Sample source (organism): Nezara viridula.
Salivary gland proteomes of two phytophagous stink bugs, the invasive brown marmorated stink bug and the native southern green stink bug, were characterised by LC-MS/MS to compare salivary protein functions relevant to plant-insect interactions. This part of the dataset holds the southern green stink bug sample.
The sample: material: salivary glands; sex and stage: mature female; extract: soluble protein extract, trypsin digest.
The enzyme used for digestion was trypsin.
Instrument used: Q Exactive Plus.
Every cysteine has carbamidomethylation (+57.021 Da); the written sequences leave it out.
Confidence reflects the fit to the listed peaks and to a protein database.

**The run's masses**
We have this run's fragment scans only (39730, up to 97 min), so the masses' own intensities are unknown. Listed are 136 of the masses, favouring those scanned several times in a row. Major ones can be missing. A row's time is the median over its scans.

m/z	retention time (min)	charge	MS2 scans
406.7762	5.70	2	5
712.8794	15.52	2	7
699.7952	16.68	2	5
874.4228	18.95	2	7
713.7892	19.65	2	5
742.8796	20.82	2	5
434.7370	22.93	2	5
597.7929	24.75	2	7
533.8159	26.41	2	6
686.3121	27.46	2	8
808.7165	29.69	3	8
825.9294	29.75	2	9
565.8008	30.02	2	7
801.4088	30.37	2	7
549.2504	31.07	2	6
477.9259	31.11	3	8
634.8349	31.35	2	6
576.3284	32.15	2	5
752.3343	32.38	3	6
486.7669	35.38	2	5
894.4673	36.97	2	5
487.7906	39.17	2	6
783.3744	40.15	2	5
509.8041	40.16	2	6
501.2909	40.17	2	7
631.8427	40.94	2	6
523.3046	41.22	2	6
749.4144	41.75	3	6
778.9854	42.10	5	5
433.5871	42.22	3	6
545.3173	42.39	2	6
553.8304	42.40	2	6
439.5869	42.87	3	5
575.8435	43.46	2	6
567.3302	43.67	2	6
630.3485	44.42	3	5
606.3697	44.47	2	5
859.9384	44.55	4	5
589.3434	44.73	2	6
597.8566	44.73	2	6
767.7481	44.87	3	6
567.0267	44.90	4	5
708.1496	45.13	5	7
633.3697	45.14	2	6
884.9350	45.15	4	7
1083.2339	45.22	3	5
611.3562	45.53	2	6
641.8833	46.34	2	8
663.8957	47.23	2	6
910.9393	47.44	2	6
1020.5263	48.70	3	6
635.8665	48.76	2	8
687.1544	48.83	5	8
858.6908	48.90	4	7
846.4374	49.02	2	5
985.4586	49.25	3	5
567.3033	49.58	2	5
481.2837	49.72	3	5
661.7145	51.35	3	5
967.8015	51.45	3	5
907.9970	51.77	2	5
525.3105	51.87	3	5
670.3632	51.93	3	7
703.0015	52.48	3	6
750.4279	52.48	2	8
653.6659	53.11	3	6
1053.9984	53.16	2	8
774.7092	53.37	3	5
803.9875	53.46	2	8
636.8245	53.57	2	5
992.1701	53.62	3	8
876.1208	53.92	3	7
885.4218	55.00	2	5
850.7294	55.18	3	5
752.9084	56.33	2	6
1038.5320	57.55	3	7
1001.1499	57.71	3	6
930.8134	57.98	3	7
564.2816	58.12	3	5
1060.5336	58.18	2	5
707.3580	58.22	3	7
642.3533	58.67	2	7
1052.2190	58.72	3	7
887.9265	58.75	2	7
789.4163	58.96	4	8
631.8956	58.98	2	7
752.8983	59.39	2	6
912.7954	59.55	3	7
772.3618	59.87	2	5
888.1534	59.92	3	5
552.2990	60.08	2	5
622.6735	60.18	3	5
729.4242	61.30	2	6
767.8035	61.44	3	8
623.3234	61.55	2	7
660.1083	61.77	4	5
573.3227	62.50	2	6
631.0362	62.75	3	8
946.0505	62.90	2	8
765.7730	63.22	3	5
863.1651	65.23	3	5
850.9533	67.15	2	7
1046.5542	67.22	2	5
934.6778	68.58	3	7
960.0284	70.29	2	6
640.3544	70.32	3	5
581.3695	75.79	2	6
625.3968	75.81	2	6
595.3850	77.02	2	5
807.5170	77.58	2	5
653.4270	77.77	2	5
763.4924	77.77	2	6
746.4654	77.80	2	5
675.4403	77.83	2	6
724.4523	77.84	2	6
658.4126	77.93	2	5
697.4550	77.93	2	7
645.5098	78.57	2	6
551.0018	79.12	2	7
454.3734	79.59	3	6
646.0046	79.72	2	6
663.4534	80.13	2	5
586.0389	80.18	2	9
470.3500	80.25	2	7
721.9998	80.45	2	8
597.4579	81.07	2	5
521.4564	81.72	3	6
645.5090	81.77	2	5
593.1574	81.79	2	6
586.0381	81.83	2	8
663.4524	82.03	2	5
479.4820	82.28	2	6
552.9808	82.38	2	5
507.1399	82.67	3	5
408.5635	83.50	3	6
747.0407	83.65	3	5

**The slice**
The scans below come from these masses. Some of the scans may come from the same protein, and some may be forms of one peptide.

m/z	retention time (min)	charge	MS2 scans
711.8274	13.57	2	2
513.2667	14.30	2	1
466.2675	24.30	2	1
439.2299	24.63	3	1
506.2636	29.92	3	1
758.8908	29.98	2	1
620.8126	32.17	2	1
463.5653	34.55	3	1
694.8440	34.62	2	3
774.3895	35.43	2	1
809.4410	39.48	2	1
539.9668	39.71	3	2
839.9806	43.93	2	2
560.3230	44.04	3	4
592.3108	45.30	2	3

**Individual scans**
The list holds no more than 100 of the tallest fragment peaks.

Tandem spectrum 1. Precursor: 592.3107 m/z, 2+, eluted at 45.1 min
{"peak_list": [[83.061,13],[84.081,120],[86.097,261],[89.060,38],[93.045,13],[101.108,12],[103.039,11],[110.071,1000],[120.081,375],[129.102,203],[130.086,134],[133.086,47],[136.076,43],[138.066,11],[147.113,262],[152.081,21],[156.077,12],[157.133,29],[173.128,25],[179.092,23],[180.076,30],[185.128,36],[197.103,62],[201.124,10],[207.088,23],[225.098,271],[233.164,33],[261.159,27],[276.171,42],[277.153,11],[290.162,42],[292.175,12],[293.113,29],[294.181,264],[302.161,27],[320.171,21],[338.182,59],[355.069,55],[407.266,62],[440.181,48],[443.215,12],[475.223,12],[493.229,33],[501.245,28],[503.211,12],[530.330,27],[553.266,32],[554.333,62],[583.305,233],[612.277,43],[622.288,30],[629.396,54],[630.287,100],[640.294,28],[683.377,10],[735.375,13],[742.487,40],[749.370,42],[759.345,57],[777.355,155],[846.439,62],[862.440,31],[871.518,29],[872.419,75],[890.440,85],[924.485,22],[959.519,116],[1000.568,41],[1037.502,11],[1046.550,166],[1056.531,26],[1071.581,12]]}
Explained peaks:
- y1, 147.11
- y2, 294.18
- y3, 407.27
- y4, 554.33
- y5, 683.38
- y6, 846.44
- y7, 959.52
- y8, 1046.55
- b2, 225.10
- b3, 338.18
- b4, 501.25
- b5, 630.29
- b6, 777.36
- b7, 890.44
- b8, 1037.50
- y1-H2O, 129.10
- y1-NH3, 130.09
- y2-H2O, 276.17
- y2-NH3, 277.15
- b2-H2O, 207.09
- b3-H2O, 320.17
- b5-H2O, 612.28
- b6-H2O, 759.35
- a2, 197.10
- a7, 862.44
- prec-H2O++, 583.31
- internal-SI-CO, 173.13
- internal-SI, 201.12
- internal-FL-CO, 233.16
- internal-FL, 261.16
- internal-YE, 293.11
- internal-YEF, 440.18
- internal-SIYE, 493.23
- internal-IYEF, 553.27
- imm(K-NH3), 84.08
- imm(L/I), 86.10
- imm(K), 101.11
- imm(H), 110.07
- imm(F), 120.08
- imm(Y), 136.08
ID: HSIYEFLFK (very high)
Source protein: Plectin/eS10 N-terminal domain-containing protein (NEZAVI_LOCUS1222, A0A9P0H1N8)

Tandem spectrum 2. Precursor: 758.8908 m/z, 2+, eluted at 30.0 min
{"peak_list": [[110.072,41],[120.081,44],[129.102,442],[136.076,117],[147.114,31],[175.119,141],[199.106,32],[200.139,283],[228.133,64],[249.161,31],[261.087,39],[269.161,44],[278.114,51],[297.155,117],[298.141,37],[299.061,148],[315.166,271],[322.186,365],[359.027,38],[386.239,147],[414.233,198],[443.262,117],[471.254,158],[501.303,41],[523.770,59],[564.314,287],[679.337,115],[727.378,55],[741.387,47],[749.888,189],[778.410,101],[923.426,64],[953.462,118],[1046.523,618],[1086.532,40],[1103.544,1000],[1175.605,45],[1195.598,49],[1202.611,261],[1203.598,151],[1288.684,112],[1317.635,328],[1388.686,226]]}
Explained peaks:
- y1, 175.12
- y2, 322.19
- y4, 564.31
- y5, 679.34
- y6, 778.41
- y9, 1046.52
- y9++, 523.77
- y10, 1103.54
- y11, 1202.61
- y12, 1317.64
- y13, 1388.69
- b2, 200.14
- b3, 315.17
- b4, 414.23
- b5, 471.25
- b10, 953.46
- b12, 1195.60
- y10-NH3, 1086.53
- b3-H2O, 297.16
- b3-NH3, 298.14
- a4, 386.24
- a5, 443.26
- prec-H2O++, 749.89
- imm(F), 120.08
ID: KADVGPGNVDLEFR (very high)
Source protein: Plectin/eS10 N-terminal domain-containing protein (NEZAVI_LOCUS1222, A0A9P0H1N8)

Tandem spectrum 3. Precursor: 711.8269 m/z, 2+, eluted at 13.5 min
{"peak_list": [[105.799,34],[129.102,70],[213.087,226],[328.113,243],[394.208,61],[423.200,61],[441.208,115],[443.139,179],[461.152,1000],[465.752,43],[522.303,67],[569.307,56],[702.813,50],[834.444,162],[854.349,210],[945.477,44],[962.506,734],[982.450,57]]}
Explained peaks:
- y4, 461.15
- y8, 854.35
- y9, 982.45
- b6, 441.21
- b7, 569.31
- b10, 834.44
- b11, 962.51
- y4-H2O, 443.14
- b6-H2O, 423.20
- b11-NH3, 945.48
- prec-H2O++, 702.81
- internal-PD, 213.09
- internal-PDD, 328.11
- internal-PPAQ, 394.21
ID: AGGPSAKPPAQPDDD (high)
Source protein: T-complex protein 1 subunit theta (NEZAVI_LOCUS10842, A0A9P0MSR5)

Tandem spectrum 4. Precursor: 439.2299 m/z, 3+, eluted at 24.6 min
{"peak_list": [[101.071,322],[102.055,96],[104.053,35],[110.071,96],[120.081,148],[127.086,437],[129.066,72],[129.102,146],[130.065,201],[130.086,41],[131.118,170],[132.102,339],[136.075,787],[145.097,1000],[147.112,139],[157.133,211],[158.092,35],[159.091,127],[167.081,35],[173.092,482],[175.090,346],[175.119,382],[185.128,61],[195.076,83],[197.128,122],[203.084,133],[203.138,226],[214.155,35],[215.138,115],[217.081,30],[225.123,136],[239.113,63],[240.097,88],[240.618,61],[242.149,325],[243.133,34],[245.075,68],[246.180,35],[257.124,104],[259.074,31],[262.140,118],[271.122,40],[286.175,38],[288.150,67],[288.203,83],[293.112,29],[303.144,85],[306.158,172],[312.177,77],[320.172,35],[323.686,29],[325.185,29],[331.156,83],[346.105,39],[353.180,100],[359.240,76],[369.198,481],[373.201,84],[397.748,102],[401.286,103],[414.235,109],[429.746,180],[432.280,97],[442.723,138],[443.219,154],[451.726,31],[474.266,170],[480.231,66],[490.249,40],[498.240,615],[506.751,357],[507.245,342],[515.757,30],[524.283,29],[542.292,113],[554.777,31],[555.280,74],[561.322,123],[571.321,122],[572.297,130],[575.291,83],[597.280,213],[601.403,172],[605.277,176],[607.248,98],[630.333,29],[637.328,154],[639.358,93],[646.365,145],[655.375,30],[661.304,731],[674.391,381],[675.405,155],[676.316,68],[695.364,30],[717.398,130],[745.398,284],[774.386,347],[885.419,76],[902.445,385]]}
Explained peaks:
- y1, 175.12
- y2, 312.18
- y3, 369.20
- y4, 498.24
- y5, 661.30
- y5++, 331.16
- y6, 774.39
- y7, 902.45
- y7++, 451.73
- y8++, 515.76
- y9++, 572.30
- b2, 173.09
- b3, 286.18
- b4, 414.24
- b5, 542.29
- b6, 655.38
- y1-NH3, 158.09
- y4-H2O, 480.23
- y4-H2O++, 240.62
- y7-NH3, 885.42
- y7-H2O++, 442.72
- y8-H2O++, 506.75
- y8-NH3++, 507.25
- b5-H2O, 524.28
- a2, 145.10
- internal-AL-CO, 157.13
- internal-AL, 185.13
- internal-LQ-CO, 214.16
- internal-LQ, 242.15
- internal-QQ, 257.12
- internal-YE, 293.11
- imm(Q), 101.07
- imm(E), 102.06
- imm(H), 110.07
- imm(Y), 136.08
ID: TALQQLYEGHR (very high)
Source protein: T-complex protein 1 subunit theta (NEZAVI_LOCUS10842, A0A9P0MSR5)

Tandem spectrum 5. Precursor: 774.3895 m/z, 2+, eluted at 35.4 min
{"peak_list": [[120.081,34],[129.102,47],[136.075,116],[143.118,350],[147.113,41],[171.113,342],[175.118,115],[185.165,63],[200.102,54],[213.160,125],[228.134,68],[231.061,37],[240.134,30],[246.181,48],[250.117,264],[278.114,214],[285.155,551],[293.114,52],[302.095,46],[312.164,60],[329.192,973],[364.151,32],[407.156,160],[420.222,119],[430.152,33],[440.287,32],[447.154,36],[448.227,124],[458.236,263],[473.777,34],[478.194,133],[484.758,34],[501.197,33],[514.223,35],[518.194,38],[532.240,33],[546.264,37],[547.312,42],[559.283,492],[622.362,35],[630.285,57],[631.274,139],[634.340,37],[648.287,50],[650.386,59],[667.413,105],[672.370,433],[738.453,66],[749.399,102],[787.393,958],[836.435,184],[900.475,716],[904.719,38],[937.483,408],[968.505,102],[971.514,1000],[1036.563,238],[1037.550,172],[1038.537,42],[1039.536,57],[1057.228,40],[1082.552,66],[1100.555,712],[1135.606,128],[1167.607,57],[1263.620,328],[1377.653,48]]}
Explained peaks:
- y1, 175.12
- y3, 329.19
- y4, 458.24
- y5, 559.28
- y6, 672.37
- y7, 787.39
- y8, 900.48
- y9, 971.51
- y10, 1100.56
- y11, 1263.62
- y12, 1377.65
- b2, 171.11
- b3, 285.16
- y3-NH3, 312.16
- y10-H2O, 1082.55
- b6-H2O, 630.29
- b6-NH3, 631.27
- a2, 143.12
- internal-IN, 228.13
- internal-NY-CO, 250.12
- internal-NY, 278.11
- internal-YE, 293.11
- internal-YEA, 364.15
- internal-NYE, 407.16
- internal-NYEA, 478.19
- imm(Y), 136.08
ID: GINYEAIDITEPGR (very high)
Source protein: SH3 domain-binding glutamic acid-rich protein (NEZAVI_LOCUS3126, A0A9P0E4P1)

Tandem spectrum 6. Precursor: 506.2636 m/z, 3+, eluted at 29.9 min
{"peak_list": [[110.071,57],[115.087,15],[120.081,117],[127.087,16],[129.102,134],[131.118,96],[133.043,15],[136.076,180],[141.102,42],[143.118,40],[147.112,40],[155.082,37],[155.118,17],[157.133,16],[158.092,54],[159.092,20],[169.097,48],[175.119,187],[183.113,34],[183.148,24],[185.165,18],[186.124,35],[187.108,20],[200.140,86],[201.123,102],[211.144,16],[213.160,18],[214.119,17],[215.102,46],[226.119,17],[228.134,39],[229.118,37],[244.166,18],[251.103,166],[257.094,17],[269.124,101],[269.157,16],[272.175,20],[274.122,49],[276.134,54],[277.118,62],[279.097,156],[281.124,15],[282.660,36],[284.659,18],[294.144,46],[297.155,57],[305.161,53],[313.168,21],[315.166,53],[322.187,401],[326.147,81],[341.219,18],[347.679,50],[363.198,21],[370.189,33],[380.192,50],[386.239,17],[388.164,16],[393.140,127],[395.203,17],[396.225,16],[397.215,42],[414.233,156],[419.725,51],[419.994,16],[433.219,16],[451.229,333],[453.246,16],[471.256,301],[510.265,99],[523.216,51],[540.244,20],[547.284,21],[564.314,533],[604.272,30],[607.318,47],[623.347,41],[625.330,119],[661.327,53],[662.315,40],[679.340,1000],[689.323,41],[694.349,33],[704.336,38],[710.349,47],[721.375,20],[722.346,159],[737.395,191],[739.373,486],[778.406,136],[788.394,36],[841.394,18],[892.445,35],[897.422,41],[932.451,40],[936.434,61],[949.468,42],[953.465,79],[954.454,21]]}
The same neutral mass as scan 2, at another charge and at about the same time. Recurring here: that scan's b4, b5, b10, y1, y2, y4, y5 and y6.
Explained peaks:
- y1, 175.12
- y2, 322.19
- y3, 451.23
- y3++, 226.12
- y4, 564.31
- y4++, 282.66
- y5, 679.34
- y6, 778.41
- y7, 892.45
- y8, 949.47
- b2, 200.14
- b3, 315.17
- b4, 414.23
- b5, 471.26
- b6++, 284.66
- b7, 625.33
- b7++, 313.17
- b8, 739.37
- b8++, 370.19
- b9++, 419.73
- b10, 953.47
- y1-NH3, 158.09
- y2-NH3, 305.16
- y3-H2O, 433.22
- y4-NH3, 547.28
- y5-H2O, 661.33
- y5-NH3, 662.32
- y8-NH3, 932.45
- b2-NH3, 183.11
- b3-H2O, 297.16
- b4-H2O, 396.23
- b5-H2O, 453.25
- b7-H2O, 607.32
- b8-NH3, 722.35
- b10-NH3, 936.43
- a4, 386.24
- internal-GP-CO, 127.09
- internal-GP, 155.08
- internal-NV-CO, 186.12
- internal-DV-CO, 187.11
- internal-DL-CO, 201.12
- internal-NV, 214.12
- internal-DV, 215.10
- internal-DL, 229.12
- internal-PGN, 269.12
- internal-EF, 277.12
- internal-GPGN, 326.15
- imm(F), 120.08
ID: KADVGPGNVDLEFR (very high)
Source protein: Plectin/eS10 N-terminal domain-containing protein (NEZAVI_LOCUS1222, A0A9P0H1N8)

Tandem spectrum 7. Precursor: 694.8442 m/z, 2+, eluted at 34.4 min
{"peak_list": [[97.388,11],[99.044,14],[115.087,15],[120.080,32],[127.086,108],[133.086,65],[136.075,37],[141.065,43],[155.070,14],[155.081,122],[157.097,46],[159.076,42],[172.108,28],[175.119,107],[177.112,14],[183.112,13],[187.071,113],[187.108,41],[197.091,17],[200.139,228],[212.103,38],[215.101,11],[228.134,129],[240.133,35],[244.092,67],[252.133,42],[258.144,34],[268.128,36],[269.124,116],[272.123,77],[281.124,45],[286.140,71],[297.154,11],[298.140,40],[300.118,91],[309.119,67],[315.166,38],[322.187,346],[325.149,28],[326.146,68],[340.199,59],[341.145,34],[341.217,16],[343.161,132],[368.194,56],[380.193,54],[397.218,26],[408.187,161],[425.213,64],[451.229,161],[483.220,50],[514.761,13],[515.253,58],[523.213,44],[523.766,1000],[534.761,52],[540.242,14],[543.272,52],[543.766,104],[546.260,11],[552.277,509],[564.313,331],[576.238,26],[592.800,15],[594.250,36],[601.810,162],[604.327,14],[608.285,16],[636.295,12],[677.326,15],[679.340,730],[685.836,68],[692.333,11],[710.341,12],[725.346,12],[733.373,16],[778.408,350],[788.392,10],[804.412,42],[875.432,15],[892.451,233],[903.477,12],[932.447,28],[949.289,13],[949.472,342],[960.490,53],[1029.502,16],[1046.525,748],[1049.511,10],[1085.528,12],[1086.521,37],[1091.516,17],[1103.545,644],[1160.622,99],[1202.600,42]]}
Against scan 2, this peptide measures about 128.09 Da lighter. Shared peaks include scan 2's y1, y2, y4, y5, y6, y9, y9++ and y10. Moved by the same mass: that scan's b3 to 187.07 (b2 here), b4 to 286.14 (b3 here), b5 to 343.16 (b4 here).
Explained peaks:
- y1, 175.12
- y2, 322.19
- y3, 451.23
- y4, 564.31
- y5, 679.34
- y6, 778.41
- y7, 892.45
- y8, 949.47
- y9, 1046.53
- y9++, 523.77
- y10, 1103.55
- y10++, 552.28
- y11++, 601.81
- b2, 187.07
- b3, 286.14
- b4, 343.16
- b8, 710.34
- y7-NH3, 875.43
- y8-NH3, 932.45
- y9-NH3, 1029.50
- y9-H2O++, 514.76
- y9-NH3++, 515.25
- y10-H2O, 1085.53
- y10-NH3, 1086.52
- y10-H2O++, 543.27
- y10-NH3++, 543.77
- y11-H2O++, 592.80
- b3-H2O, 268.13
- b4-H2O, 325.15
- b7-NH3, 594.25
- b8-H2O, 692.33
- a2, 159.08
- a3, 258.14
- a4, 315.17
- prec-H2O++, 685.84
- internal-GP-CO, 127.09
- internal-GP, 155.08
- internal-VG, 157.10
- internal-DV-CO, 187.11
- internal-GPG, 212.10
- internal-DV, 215.10
- internal-PGN, 269.12
- internal-DVG, 272.12
- internal-GPGN, 326.15
- internal-PGNV, 368.19
- internal-PGNVD, 483.22
- imm(F), 120.08
ID: ADVGPGNVDLEFR (very high)
Source protein: Plectin/eS10 N-terminal domain-containing protein (NEZAVI_LOCUS1222, A0A9P0H1N8)
Probable co-eluting peptide: NILSGVAEQSLEK, 2+, precursor 694.38. Ions: b2 228.13, b3 341.22, y5 604.33, y6 733.37, y7 804.41, y8 903.48

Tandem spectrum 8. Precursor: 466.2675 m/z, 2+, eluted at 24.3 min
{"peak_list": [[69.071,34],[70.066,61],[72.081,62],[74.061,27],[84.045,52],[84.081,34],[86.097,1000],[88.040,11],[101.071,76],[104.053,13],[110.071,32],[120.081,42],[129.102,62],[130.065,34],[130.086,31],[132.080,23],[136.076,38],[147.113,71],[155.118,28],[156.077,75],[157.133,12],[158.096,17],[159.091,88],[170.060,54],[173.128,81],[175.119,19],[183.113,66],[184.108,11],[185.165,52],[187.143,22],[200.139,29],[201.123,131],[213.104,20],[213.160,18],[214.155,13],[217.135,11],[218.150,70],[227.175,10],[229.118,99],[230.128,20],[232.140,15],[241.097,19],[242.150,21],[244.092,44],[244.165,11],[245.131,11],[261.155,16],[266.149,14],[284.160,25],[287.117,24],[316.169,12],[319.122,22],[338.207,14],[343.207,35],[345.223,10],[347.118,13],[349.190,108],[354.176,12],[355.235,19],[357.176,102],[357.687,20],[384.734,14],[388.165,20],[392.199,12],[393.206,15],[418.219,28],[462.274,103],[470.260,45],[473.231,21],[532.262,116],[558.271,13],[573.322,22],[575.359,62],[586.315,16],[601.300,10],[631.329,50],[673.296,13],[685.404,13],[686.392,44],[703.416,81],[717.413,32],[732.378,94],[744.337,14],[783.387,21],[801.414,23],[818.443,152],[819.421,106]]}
Explained peaks:
- y1, 147.11
- y2, 218.15
- y3, 349.19
- y4, 462.27
- y5, 575.36
- y6, 703.42
- y7, 818.44
- b2, 229.12
- b3, 357.18
- b4, 470.26
- y1-H2O, 129.10
- y1-NH3, 130.09
- y2-H2O, 200.14
- y6-NH3, 686.39
- y7-NH3, 801.41
- a2, 201.12
- internal-QI-CO, 214.16
- internal-IM-CO, 217.14
- internal-II, 227.18
- internal-QI, 242.15
- internal-DQ, 244.09
- internal-IM, 245.13
- internal-IMA, 316.17
- internal-QII, 355.24
- imm(Q-NH3), 84.05
- imm(K-NH3), 84.08
- imm(L/I), 86.10
- imm(D), 88.04
- imm(Q), 101.07
- imm(M), 104.05
ID: IDQIIMAK (very high)
Source protein: T-complex protein 1 subunit theta (NEZAVI_LOCUS10842, A0A9P0MSR5)

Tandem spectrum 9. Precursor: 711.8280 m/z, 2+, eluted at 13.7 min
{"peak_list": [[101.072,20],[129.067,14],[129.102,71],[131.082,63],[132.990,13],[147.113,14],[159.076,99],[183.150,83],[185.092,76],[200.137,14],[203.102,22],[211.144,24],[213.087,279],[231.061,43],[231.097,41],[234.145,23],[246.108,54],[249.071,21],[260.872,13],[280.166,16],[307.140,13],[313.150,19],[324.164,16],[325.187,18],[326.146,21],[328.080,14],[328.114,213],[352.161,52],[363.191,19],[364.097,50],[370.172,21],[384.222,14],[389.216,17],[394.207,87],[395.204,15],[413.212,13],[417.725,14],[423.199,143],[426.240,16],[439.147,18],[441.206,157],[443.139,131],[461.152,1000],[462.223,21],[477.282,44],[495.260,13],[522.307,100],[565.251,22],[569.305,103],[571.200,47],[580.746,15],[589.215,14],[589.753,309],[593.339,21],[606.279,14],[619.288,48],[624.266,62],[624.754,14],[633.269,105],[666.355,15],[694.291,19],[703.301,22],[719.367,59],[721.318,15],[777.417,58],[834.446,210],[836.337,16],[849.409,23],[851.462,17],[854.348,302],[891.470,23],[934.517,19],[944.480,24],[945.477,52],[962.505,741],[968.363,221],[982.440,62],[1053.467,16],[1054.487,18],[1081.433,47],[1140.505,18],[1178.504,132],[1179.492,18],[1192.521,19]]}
Same precursor as scan 3 and at about the same time. The peaks in common include that scan's b6, b7, b10, b11, y4, y8 and y9.
Explained peaks:
- y2, 249.07
- y3, 364.10
- y4, 461.15
- y5, 589.22
- y8, 854.35
- y9, 982.44
- y10, 1053.47
- y11, 1140.51
- y12++, 619.29
- b2, 129.07
- b5, 370.17
- b6, 441.21
- b7, 569.31
- b8, 666.36
- b10, 834.45
- b10++, 417.73
- b11, 962.51
- y2-H2O, 231.06
- y4-H2O, 443.14
- y5-H2O, 571.20
- y8-H2O, 836.34
- b5-H2O, 352.16
- b6-H2O, 423.20
- b11-H2O, 944.48
- b11-NH3, 945.48
- a2, 101.07
- a6, 413.21
- internal-SA-CO, 131.08
- internal-SA, 159.08
- internal-PS, 185.09
- internal-AK, 200.14
- internal-PD, 213.09
- internal-GPSA, 313.15
- internal-PDD, 328.11
- internal-PSAK, 384.22
- internal-PPAQ, 394.21
ID: AGGPSAKPPAQPDDD (very high)
Source protein: T-complex protein 1 subunit theta (NEZAVI_LOCUS10842, A0A9P0MSR5)

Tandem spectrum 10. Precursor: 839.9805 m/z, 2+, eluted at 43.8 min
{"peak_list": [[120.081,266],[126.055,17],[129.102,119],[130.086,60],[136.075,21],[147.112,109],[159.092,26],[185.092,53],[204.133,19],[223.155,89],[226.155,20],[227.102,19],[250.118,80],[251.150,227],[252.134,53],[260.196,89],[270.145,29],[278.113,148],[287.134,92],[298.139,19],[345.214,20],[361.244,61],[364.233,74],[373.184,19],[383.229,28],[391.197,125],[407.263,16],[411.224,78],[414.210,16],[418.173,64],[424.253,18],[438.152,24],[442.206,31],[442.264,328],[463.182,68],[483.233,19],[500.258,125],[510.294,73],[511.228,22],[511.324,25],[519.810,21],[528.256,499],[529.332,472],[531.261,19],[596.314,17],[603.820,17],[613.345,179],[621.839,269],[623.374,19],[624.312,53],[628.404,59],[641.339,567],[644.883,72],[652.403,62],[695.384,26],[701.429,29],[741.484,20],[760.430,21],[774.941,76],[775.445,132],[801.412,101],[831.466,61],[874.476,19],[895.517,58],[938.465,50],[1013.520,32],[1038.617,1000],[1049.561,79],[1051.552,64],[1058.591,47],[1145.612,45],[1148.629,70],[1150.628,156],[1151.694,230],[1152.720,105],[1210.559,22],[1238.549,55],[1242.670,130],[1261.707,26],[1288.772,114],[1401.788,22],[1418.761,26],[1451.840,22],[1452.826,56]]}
Explained peaks:
- y1, 147.11
- y2, 260.20
- y3, 361.24
- y5, 529.33
- y6, 628.40
- y7, 741.48
- y10, 1038.62
- y10++, 519.81
- y11, 1151.69
- y12, 1288.77
- y12++, 644.88
- y13++, 701.43
- b2, 278.11
- b3, 391.20
- b4, 528.26
- b5, 641.34
- b8, 938.47
- b9, 1051.55
- b10, 1150.63
- y1-H2O, 129.10
- y1-NH3, 130.09
- y5-H2O, 511.32
- b3-H2O, 373.18
- b4-NH3, 511.23
- b5-NH3, 624.31
- a2, 250.12
- a4, 500.26
- a5, 613.35
- prec-NH3++, 831.47
- internal-LH-CO, 223.16
- internal-LH, 251.15
- internal-PAT-H2O, 252.13
- internal-PAT, 270.15
- internal-PAE, 298.14
- internal-LHL, 364.23
- internal-PATL, 383.23
- internal-LPAE, 411.22
- internal-YLH, 414.21
- internal-PAEIV, 510.29
- imm(Y), 136.08
ID: NYLHLPAEIVPATLK (very high)
Source protein: Plectin/eS10 N-terminal domain-containing protein (NEZAVI_LOCUS1222, A0A9P0H1N8)

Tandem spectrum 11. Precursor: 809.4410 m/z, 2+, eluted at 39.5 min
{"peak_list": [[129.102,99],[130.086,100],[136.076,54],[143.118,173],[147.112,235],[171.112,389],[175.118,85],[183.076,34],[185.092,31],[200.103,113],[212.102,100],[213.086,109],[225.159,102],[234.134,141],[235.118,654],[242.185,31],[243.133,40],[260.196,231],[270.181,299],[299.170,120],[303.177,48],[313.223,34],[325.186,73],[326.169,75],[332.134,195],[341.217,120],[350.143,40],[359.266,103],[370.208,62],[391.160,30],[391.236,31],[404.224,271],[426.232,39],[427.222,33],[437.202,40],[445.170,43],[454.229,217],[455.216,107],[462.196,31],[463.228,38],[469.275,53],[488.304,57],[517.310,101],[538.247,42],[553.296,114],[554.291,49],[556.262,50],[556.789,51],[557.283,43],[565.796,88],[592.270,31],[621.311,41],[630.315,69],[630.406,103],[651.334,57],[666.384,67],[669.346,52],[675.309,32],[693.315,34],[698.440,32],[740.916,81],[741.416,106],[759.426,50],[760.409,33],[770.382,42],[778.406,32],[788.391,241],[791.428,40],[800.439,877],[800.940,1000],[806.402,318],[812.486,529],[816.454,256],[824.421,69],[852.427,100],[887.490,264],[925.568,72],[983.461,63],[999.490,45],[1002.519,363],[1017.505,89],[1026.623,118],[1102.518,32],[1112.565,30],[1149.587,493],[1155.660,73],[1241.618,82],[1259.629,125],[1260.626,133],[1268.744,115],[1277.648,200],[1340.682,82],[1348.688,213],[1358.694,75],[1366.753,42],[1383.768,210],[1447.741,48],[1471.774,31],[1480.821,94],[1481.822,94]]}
Explained peaks:
- y1, 147.11
- y2, 260.20
- y3, 359.27
- y4, 488.30
- y7, 812.49
- y8, 925.57
- y9, 1026.62
- y10, 1155.66
- y11, 1268.74
- y12, 1383.77
- y13, 1480.82
- y13++, 740.92
- b2, 235.12
- b3, 350.14
- b4, 463.23
- b5, 592.27
- b6, 693.32
- b7, 806.40
- b9, 1017.51
- b10++, 565.80
- b11, 1259.63
- b11++, 630.32
- b12, 1358.69
- b13, 1471.77
- y1-H2O, 129.10
- y1-NH3, 130.09
- y2-H2O, 242.19
- y12-NH3, 1366.75
- b3-H2O, 332.13
- b6-H2O, 675.31
- b7-H2O, 788.39
- b9-H2O, 999.49
- b10-H2O, 1112.57
- b10-H2O++, 556.79
- b10-NH3++, 557.28
- b11-H2O, 1241.62
- b11-H2O++, 621.31
- b12-H2O, 1340.68
- a7, 778.41
- prec-H2O++, 800.44
- internal-PD-CO, 185.09
- internal-PN, 212.10
- internal-PD, 213.09
- internal-LE, 243.13
- internal-IPN, 325.19
- internal-PDL, 326.17
- internal-TIPN, 426.23
- internal-PNLE, 454.23
- internal-PNLEV, 553.30
- internal-PDLET, 556.26
- internal-PNLEVI, 666.38
- internal-PDLETI, 669.35
- y13++ iso1, 741.42
- prec-H2O++ iso1, 800.94
- b11 iso1, 1260.63
- y13 iso1, 1481.82
ID: HPDLETIPNLEVIK (high)
Source protein: Plectin/eS10 N-terminal domain-containing protein (NEZAVI_LOCUS1222, A0A9P0H1N8)

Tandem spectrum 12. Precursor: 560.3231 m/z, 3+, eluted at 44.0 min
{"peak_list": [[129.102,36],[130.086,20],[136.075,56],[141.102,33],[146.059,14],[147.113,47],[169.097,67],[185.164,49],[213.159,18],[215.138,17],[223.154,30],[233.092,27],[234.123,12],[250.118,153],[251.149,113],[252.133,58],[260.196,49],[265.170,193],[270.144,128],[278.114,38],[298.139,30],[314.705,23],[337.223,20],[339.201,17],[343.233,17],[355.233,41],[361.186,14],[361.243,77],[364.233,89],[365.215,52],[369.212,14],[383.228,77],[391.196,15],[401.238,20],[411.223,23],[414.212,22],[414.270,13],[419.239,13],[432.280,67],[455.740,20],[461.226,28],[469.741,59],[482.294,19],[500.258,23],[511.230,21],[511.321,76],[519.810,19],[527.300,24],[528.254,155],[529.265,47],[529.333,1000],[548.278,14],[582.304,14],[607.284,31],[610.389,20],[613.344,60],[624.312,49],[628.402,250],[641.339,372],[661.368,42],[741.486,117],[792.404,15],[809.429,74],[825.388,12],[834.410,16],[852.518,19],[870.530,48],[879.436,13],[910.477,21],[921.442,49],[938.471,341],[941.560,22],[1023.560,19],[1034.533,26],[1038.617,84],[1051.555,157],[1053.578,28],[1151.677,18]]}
The same neutral mass as scan 10, at another charge and at about the same time. The peaks in common include that scan's y1, y2, y3, y5, y6, y7, y10 and y10++.
Explained peaks:
- y1, 147.11
- y2, 260.20
- y3, 361.24
- y4, 432.28
- y5, 529.33
- y5++, 265.17
- y6, 628.40
- y6++, 314.71
- y7, 741.49
- y8, 870.53
- y9, 941.56
- y10, 1038.62
- y10++, 519.81
- b2, 278.11
- b3, 391.20
- b4, 528.25
- b5, 641.34
- b7, 809.43
- b8, 938.47
- b8++, 469.74
- b9, 1051.56
- y1-H2O, 129.10
- y1-NH3, 130.09
- y3-H2O, 343.23
- y4-H2O, 414.27
- y5-H2O, 511.32
- y6-H2O, 610.39
- y8-H2O, 852.52
- b4-NH3, 511.23
- b5-NH3, 624.31
- b6-NH3++, 361.19
- b7-NH3, 792.40
- b8-NH3, 921.44
- b8-NH3++, 461.23
- b9-NH3, 1034.53
- a2, 250.12
- a4, 500.26
- a5, 613.34
- a8, 910.48
- a9, 1023.56
- internal-PA-CO, 141.10
- internal-PA, 169.10
- internal-IV-CO, 185.16
- internal-IV, 213.16
- internal-TL, 215.14
- internal-LH-CO, 223.15
- internal-LH, 251.15
- internal-PAT-H2O, 252.13
- internal-PAT, 270.14
- internal-PAE, 298.14
- internal-LHL, 364.23
- internal-VPAT, 369.21
- internal-PATL, 383.23
- internal-LPAE, 411.22
- internal-YLH, 414.21
- internal-HLPA, 419.24
- internal-YLHL, 527.30
- imm(Y), 136.08
ID: NYLHLPAEIVPATLK (very high)
Source protein: Plectin/eS10 N-terminal domain-containing protein (NEZAVI_LOCUS1222, A0A9P0H1N8)

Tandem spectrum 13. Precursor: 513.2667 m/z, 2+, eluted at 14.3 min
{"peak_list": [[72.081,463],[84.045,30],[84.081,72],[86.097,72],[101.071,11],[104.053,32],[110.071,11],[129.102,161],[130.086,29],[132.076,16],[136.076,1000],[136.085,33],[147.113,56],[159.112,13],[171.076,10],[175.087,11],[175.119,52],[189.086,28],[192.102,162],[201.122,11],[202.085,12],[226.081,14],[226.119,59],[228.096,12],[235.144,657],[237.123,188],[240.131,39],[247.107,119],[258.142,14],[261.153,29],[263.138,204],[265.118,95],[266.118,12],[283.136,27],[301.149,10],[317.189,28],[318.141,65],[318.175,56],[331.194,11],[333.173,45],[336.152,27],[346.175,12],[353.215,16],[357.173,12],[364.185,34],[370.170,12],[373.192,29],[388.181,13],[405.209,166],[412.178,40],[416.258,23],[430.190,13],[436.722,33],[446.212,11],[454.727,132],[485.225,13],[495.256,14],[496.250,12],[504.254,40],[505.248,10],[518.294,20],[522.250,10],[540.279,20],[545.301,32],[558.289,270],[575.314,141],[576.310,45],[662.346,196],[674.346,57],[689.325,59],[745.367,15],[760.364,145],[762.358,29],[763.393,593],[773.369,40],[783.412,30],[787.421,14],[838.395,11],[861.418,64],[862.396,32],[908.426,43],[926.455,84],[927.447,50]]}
Explained peaks:
- y1, 147.11
- y2, 261.15
- y3, 318.18
- y4, 405.21
- y5, 518.29
- y6, 575.31
- y7, 662.35
- y8, 763.39
- y9, 926.46
- b2, 263.14
- b3, 364.19
- y1-H2O, 129.10
- y1-NH3, 130.09
- y3-NH3, 301.15
- y4-NH3, 388.18
- y6-NH3, 558.29
- y8-H2O++, 373.19
- y9-H2O++, 454.73
- b3-H2O, 346.18
- b9-NH3, 862.40
- a2, 235.14
- internal-TS-H2O, 171.08
- internal-TS, 189.09
- internal-IS, 201.12
- internal-YT-CO, 237.12
- internal-YT-H2O, 247.11
- internal-SGI, 258.14
- internal-YT, 265.12
- imm(V), 72.08
- imm(K-NH3), 84.08
- imm(L/I), 86.10
- imm(Y), 136.08
ID: VYTSGISGNK (very high)
Source protein: SH3 domain-binding glutamic acid-rich protein (NEZAVI_LOCUS3126, A0A9P0E4P1)

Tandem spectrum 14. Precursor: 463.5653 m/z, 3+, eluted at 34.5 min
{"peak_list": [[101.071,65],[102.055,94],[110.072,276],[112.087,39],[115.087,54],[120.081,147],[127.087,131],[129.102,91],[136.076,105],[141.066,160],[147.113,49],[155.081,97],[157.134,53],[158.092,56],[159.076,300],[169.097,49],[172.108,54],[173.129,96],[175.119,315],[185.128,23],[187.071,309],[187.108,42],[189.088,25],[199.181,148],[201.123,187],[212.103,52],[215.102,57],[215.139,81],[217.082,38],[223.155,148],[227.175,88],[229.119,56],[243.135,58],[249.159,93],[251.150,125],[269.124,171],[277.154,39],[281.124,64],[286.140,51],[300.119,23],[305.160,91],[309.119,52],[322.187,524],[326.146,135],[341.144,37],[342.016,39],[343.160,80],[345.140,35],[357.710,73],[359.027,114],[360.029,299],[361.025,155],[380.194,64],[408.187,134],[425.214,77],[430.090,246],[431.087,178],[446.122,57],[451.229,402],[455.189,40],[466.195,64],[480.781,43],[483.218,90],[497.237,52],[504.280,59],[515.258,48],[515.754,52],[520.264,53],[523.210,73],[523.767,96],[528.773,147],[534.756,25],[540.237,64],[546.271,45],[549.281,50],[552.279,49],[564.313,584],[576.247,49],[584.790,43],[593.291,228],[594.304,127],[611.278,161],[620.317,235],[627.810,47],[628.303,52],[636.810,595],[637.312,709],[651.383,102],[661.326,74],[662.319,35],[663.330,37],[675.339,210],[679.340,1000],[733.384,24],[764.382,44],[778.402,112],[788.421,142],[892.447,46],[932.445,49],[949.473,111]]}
Same neutral mass as scan 7, at another charge and at about the same time. The peaks in common include scan 7's y3, y4, y5, y6, y7, y8, y9++ and y10++.
Explained peaks:
- y1, 175.12
- y2, 322.19
- y3, 451.23
- y4, 564.31
- y5, 679.34
- y6, 778.40
- y7, 892.45
- y8, 949.47
- y9++, 523.77
- y10++, 552.28
- b2, 187.07
- b3, 286.14
- b4, 343.16
- b6, 497.24
- b7, 611.28
- y1-NH3, 158.09
- y2-NH3, 305.16
- y5-H2O, 661.33
- y5-NH3, 662.32
- y8-NH3, 932.45
- y9-NH3++, 515.26
- a2, 159.08
- internal-GPG, 212.10
- internal-PGN, 269.12
- internal-GPGN, 326.15
- internal-PGNVD, 483.22
- imm(E), 102.06
- imm(R-NH3), 112.09
- imm(F), 120.08
ID: ADVGPGNVDLEFR (very high)
Source protein: Plectin/eS10 N-terminal domain-containing protein (NEZAVI_LOCUS1222, A0A9P0H1N8)

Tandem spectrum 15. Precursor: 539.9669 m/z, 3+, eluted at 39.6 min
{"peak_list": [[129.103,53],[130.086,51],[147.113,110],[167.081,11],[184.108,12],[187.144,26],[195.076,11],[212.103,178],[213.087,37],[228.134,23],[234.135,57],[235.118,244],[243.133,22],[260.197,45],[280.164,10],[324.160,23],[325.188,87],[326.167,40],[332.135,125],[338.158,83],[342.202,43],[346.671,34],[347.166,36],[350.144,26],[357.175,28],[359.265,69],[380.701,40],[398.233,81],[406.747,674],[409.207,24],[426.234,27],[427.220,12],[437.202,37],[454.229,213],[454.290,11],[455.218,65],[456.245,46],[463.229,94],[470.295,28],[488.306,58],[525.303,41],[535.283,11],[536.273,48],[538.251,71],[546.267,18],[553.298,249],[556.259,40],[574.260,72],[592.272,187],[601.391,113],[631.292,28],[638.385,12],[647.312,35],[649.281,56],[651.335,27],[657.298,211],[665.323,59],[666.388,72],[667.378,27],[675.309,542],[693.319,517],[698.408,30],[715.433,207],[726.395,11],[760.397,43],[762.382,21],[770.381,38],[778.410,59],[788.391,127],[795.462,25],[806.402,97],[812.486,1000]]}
Same neutral mass as scan 11, at another charge and at about the same time. The peaks in common include scan 11's b5, b6, b7, y1, y2, y3, y4 and y7.
Explained peaks:
- y1, 147.11
- y2, 260.20
- y3, 359.27
- y4, 488.31
- y5, 601.39
- y6, 715.43
- y7, 812.49
- y7++, 406.75
- b2, 235.12
- b3, 350.14
- b4, 463.23
- b5, 592.27
- b6, 693.32
- b6++, 347.17
- b7, 806.40
- y1-H2O, 129.10
- y1-NH3, 130.09
- y4-H2O, 470.30
- y6-NH3, 698.41
- y7-NH3, 795.46
- y7-NH3++, 398.23
- b3-H2O, 332.14
- b5-H2O, 574.26
- b6-H2O, 675.31
- b6-H2O++, 338.16
- b7-H2O, 788.39
- a6, 665.32
- a7, 778.41
- internal-PN-CO, 184.11
- internal-PN, 212.10
- internal-PD, 213.09
- internal-NL, 228.13
- internal-LE, 243.13
- internal-IPN, 325.19
- internal-LEV, 342.20
- internal-NLE, 357.18
- internal-TIPN, 426.23
- internal-PNLE, 454.23
- internal-NLEV, 456.25
- internal-PNLEV, 553.30
- internal-PDLET, 556.26
ID: HPDLETIPNLEVIK (very high)
Source protein: Plectin/eS10 N-terminal domain-containing protein (NEZAVI_LOCUS1222, A0A9P0H1N8)

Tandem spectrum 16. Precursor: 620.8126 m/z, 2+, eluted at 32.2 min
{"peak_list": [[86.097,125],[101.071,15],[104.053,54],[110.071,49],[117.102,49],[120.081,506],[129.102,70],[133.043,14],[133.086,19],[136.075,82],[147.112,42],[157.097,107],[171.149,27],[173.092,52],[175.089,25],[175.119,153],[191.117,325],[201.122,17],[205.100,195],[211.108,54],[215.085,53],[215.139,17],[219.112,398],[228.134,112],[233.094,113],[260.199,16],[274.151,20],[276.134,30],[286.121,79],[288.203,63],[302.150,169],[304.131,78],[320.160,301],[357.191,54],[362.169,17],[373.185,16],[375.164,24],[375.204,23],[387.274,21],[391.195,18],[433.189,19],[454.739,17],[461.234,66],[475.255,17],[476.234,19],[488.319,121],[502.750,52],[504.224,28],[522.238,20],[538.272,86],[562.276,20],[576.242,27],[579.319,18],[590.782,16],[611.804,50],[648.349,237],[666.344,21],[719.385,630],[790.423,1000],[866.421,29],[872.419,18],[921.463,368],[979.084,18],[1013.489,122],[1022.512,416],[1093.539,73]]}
Explained peaks:
- y1, 175.12
- y2, 288.20
- y3, 387.27
- y4, 488.32
- y5, 648.35
- y6, 719.39
- y7, 790.42
- y8, 921.46
- y8++, 461.23
- y9, 1022.51
- y10, 1093.54
- b2, 219.11
- b3, 320.16
- b5, 522.24
- y9-H2O++, 502.75
- y10-H2O++, 538.27
- b3-H2O, 302.15
- b4-H2O, 433.19
- b5-H2O, 504.22
- a2, 191.12
- prec-H2O++, 611.80
- internal-AT, 173.09
- internal-TV, 201.12
- internal-TM-CO, 205.10
- internal-TM-H2O, 215.09
- internal-TM, 233.09
- internal-ATM-H2O, 286.12
- internal-ATM, 304.13
- imm(L/I), 86.10
- imm(M), 104.05
- imm(F), 120.08
- imm(C(cam)), 133.04
ID: FATMAACTVLR (very high)
Source protein: T-complex protein 1 subunit theta (NEZAVI_LOCUS10842, A0A9P0MSR5)

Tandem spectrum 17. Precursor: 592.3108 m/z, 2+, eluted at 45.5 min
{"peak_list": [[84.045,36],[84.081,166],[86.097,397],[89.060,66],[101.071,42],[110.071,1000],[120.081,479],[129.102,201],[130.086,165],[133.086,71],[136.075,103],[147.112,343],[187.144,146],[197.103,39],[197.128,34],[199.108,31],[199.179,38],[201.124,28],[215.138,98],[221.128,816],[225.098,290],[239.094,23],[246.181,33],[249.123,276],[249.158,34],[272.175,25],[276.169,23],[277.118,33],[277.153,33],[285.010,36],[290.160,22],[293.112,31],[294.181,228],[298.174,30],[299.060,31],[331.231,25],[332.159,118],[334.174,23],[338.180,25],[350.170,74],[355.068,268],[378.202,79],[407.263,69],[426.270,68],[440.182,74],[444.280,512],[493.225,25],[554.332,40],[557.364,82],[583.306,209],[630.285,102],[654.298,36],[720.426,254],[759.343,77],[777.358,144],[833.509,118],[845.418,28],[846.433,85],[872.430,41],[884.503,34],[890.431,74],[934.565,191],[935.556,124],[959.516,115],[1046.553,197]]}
Same precursor as scan 1 and at about the same time. The peaks in common include scan 1's b7, y1, y2, y3, y4, y6, y7 and y8.
Explained peaks:
- y1, 147.11
- y2, 294.18
- y3, 407.26
- y4, 554.33
- y6, 846.43
- y7, 959.52
- y8, 1046.55
- b2, 225.10
- b3, 338.18
- b5, 630.29
- b6, 777.36
- b7, 890.43
- y1-H2O, 129.10
- y1-NH3, 130.09
- y2-H2O, 276.17
- y2-NH3, 277.15
- b6-H2O, 759.34
- b7-H2O, 872.43
- a2, 197.10
- prec-H2O++, 583.31
- internal-SI, 201.12
- internal-EF, 277.12
- internal-YE, 293.11
- internal-YEF, 440.18
- internal-SIYE, 493.23
- imm(E-H2O), 84.05
- imm(K-NH3), 84.08
- imm(L/I), 86.10
- imm(H), 110.07
- imm(F), 120.08
- imm(Y), 136.08
ID: HSIYEFLFK (very high)
Source protein: Plectin/eS10 N-terminal domain-containing protein (NEZAVI_LOCUS1222, A0A9P0H1N8)
Probable co-eluting peptide: TFTLYIPTVK, 2+, precursor 591.84. Ions: y2 246.18, b2 249.12, b3 350.17, y4 444.28, y5 557.36, y6 720.43, y7 833.51

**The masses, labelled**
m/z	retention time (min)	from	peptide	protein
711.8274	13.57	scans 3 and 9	AGGPSAKPPAQPDDD	T-complex protein 1 subunit theta (A0A9P0MSR5)
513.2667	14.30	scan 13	VYTSGISGNK	SH3 domain-binding glutamic acid-rich protein (A0A9P0E4P1)
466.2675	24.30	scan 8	IDQIIMAK	T-complex protein 1 subunit theta (A0A9P0MSR5)
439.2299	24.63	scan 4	TALQQLYEGHR	T-complex protein 1 subunit theta (A0A9P0MSR5)
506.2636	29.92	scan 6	KADVGPGNVDLEFR	Plectin/eS10 N-terminal domain-containing protein (A0A9P0H1N8)
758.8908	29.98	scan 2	KADVGPGNVDLEFR	Plectin/eS10 N-terminal domain-containing protein (A0A9P0H1N8)
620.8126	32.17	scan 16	FATMAACTVLR	T-complex protein 1 subunit theta (A0A9P0MSR5)
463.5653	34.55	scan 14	ADVGPGNVDLEFR	Plectin/eS10 N-terminal domain-containing protein (A0A9P0H1N8)
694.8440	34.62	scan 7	ADVGPGNVDLEFR	Plectin/eS10 N-terminal domain-containing protein (A0A9P0H1N8)
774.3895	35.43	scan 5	GINYEAIDITEPGR	SH3 domain-binding glutamic acid-rich protein (A0A9P0E4P1)
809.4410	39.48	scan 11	HPDLETIPNLEVIK	Plectin/eS10 N-terminal domain-containing protein (A0A9P0H1N8)
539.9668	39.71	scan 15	HPDLETIPNLEVIK	Plectin/eS10 N-terminal domain-containing protein (A0A9P0H1N8)
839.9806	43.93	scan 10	NYLHLPAEIVPATLK	Plectin/eS10 N-terminal domain-containing protein (A0A9P0H1N8)
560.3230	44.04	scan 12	NYLHLPAEIVPATLK	Plectin/eS10 N-terminal domain-containing protein (A0A9P0H1N8)
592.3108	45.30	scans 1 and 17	HSIYEFLFK	Plectin/eS10 N-terminal domain-containing protein (A0A9P0H1N8)

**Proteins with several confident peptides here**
- Scans 1, 2, 6, 7, 10, 11, 12, 14, 15 and 17: 5 peptides of Plectin/eS10 N-terminal domain-containing protein (NEZAVI_LOCUS1222, A0A9P0H1N8). These scans cover residues 9-17, 32-45, 79-93 and 133-146 of its 158 residues.
- Scans 3, 4, 8, 9 and 16: 4 peptides of T-complex protein 1 subunit theta (NEZAVI_LOCUS10842, A0A9P0MSR5). These scans cover residues 462-472, 512-530 and 532-546 of its 546 residues.
- Scans 5 and 13: 2 peptides of SH3 domain-binding glutamic acid-rich protein (NEZAVI_LOCUS3126, A0A9P0E4P1). These scans cover residues 5-14 and 31-44 of its 292 residues.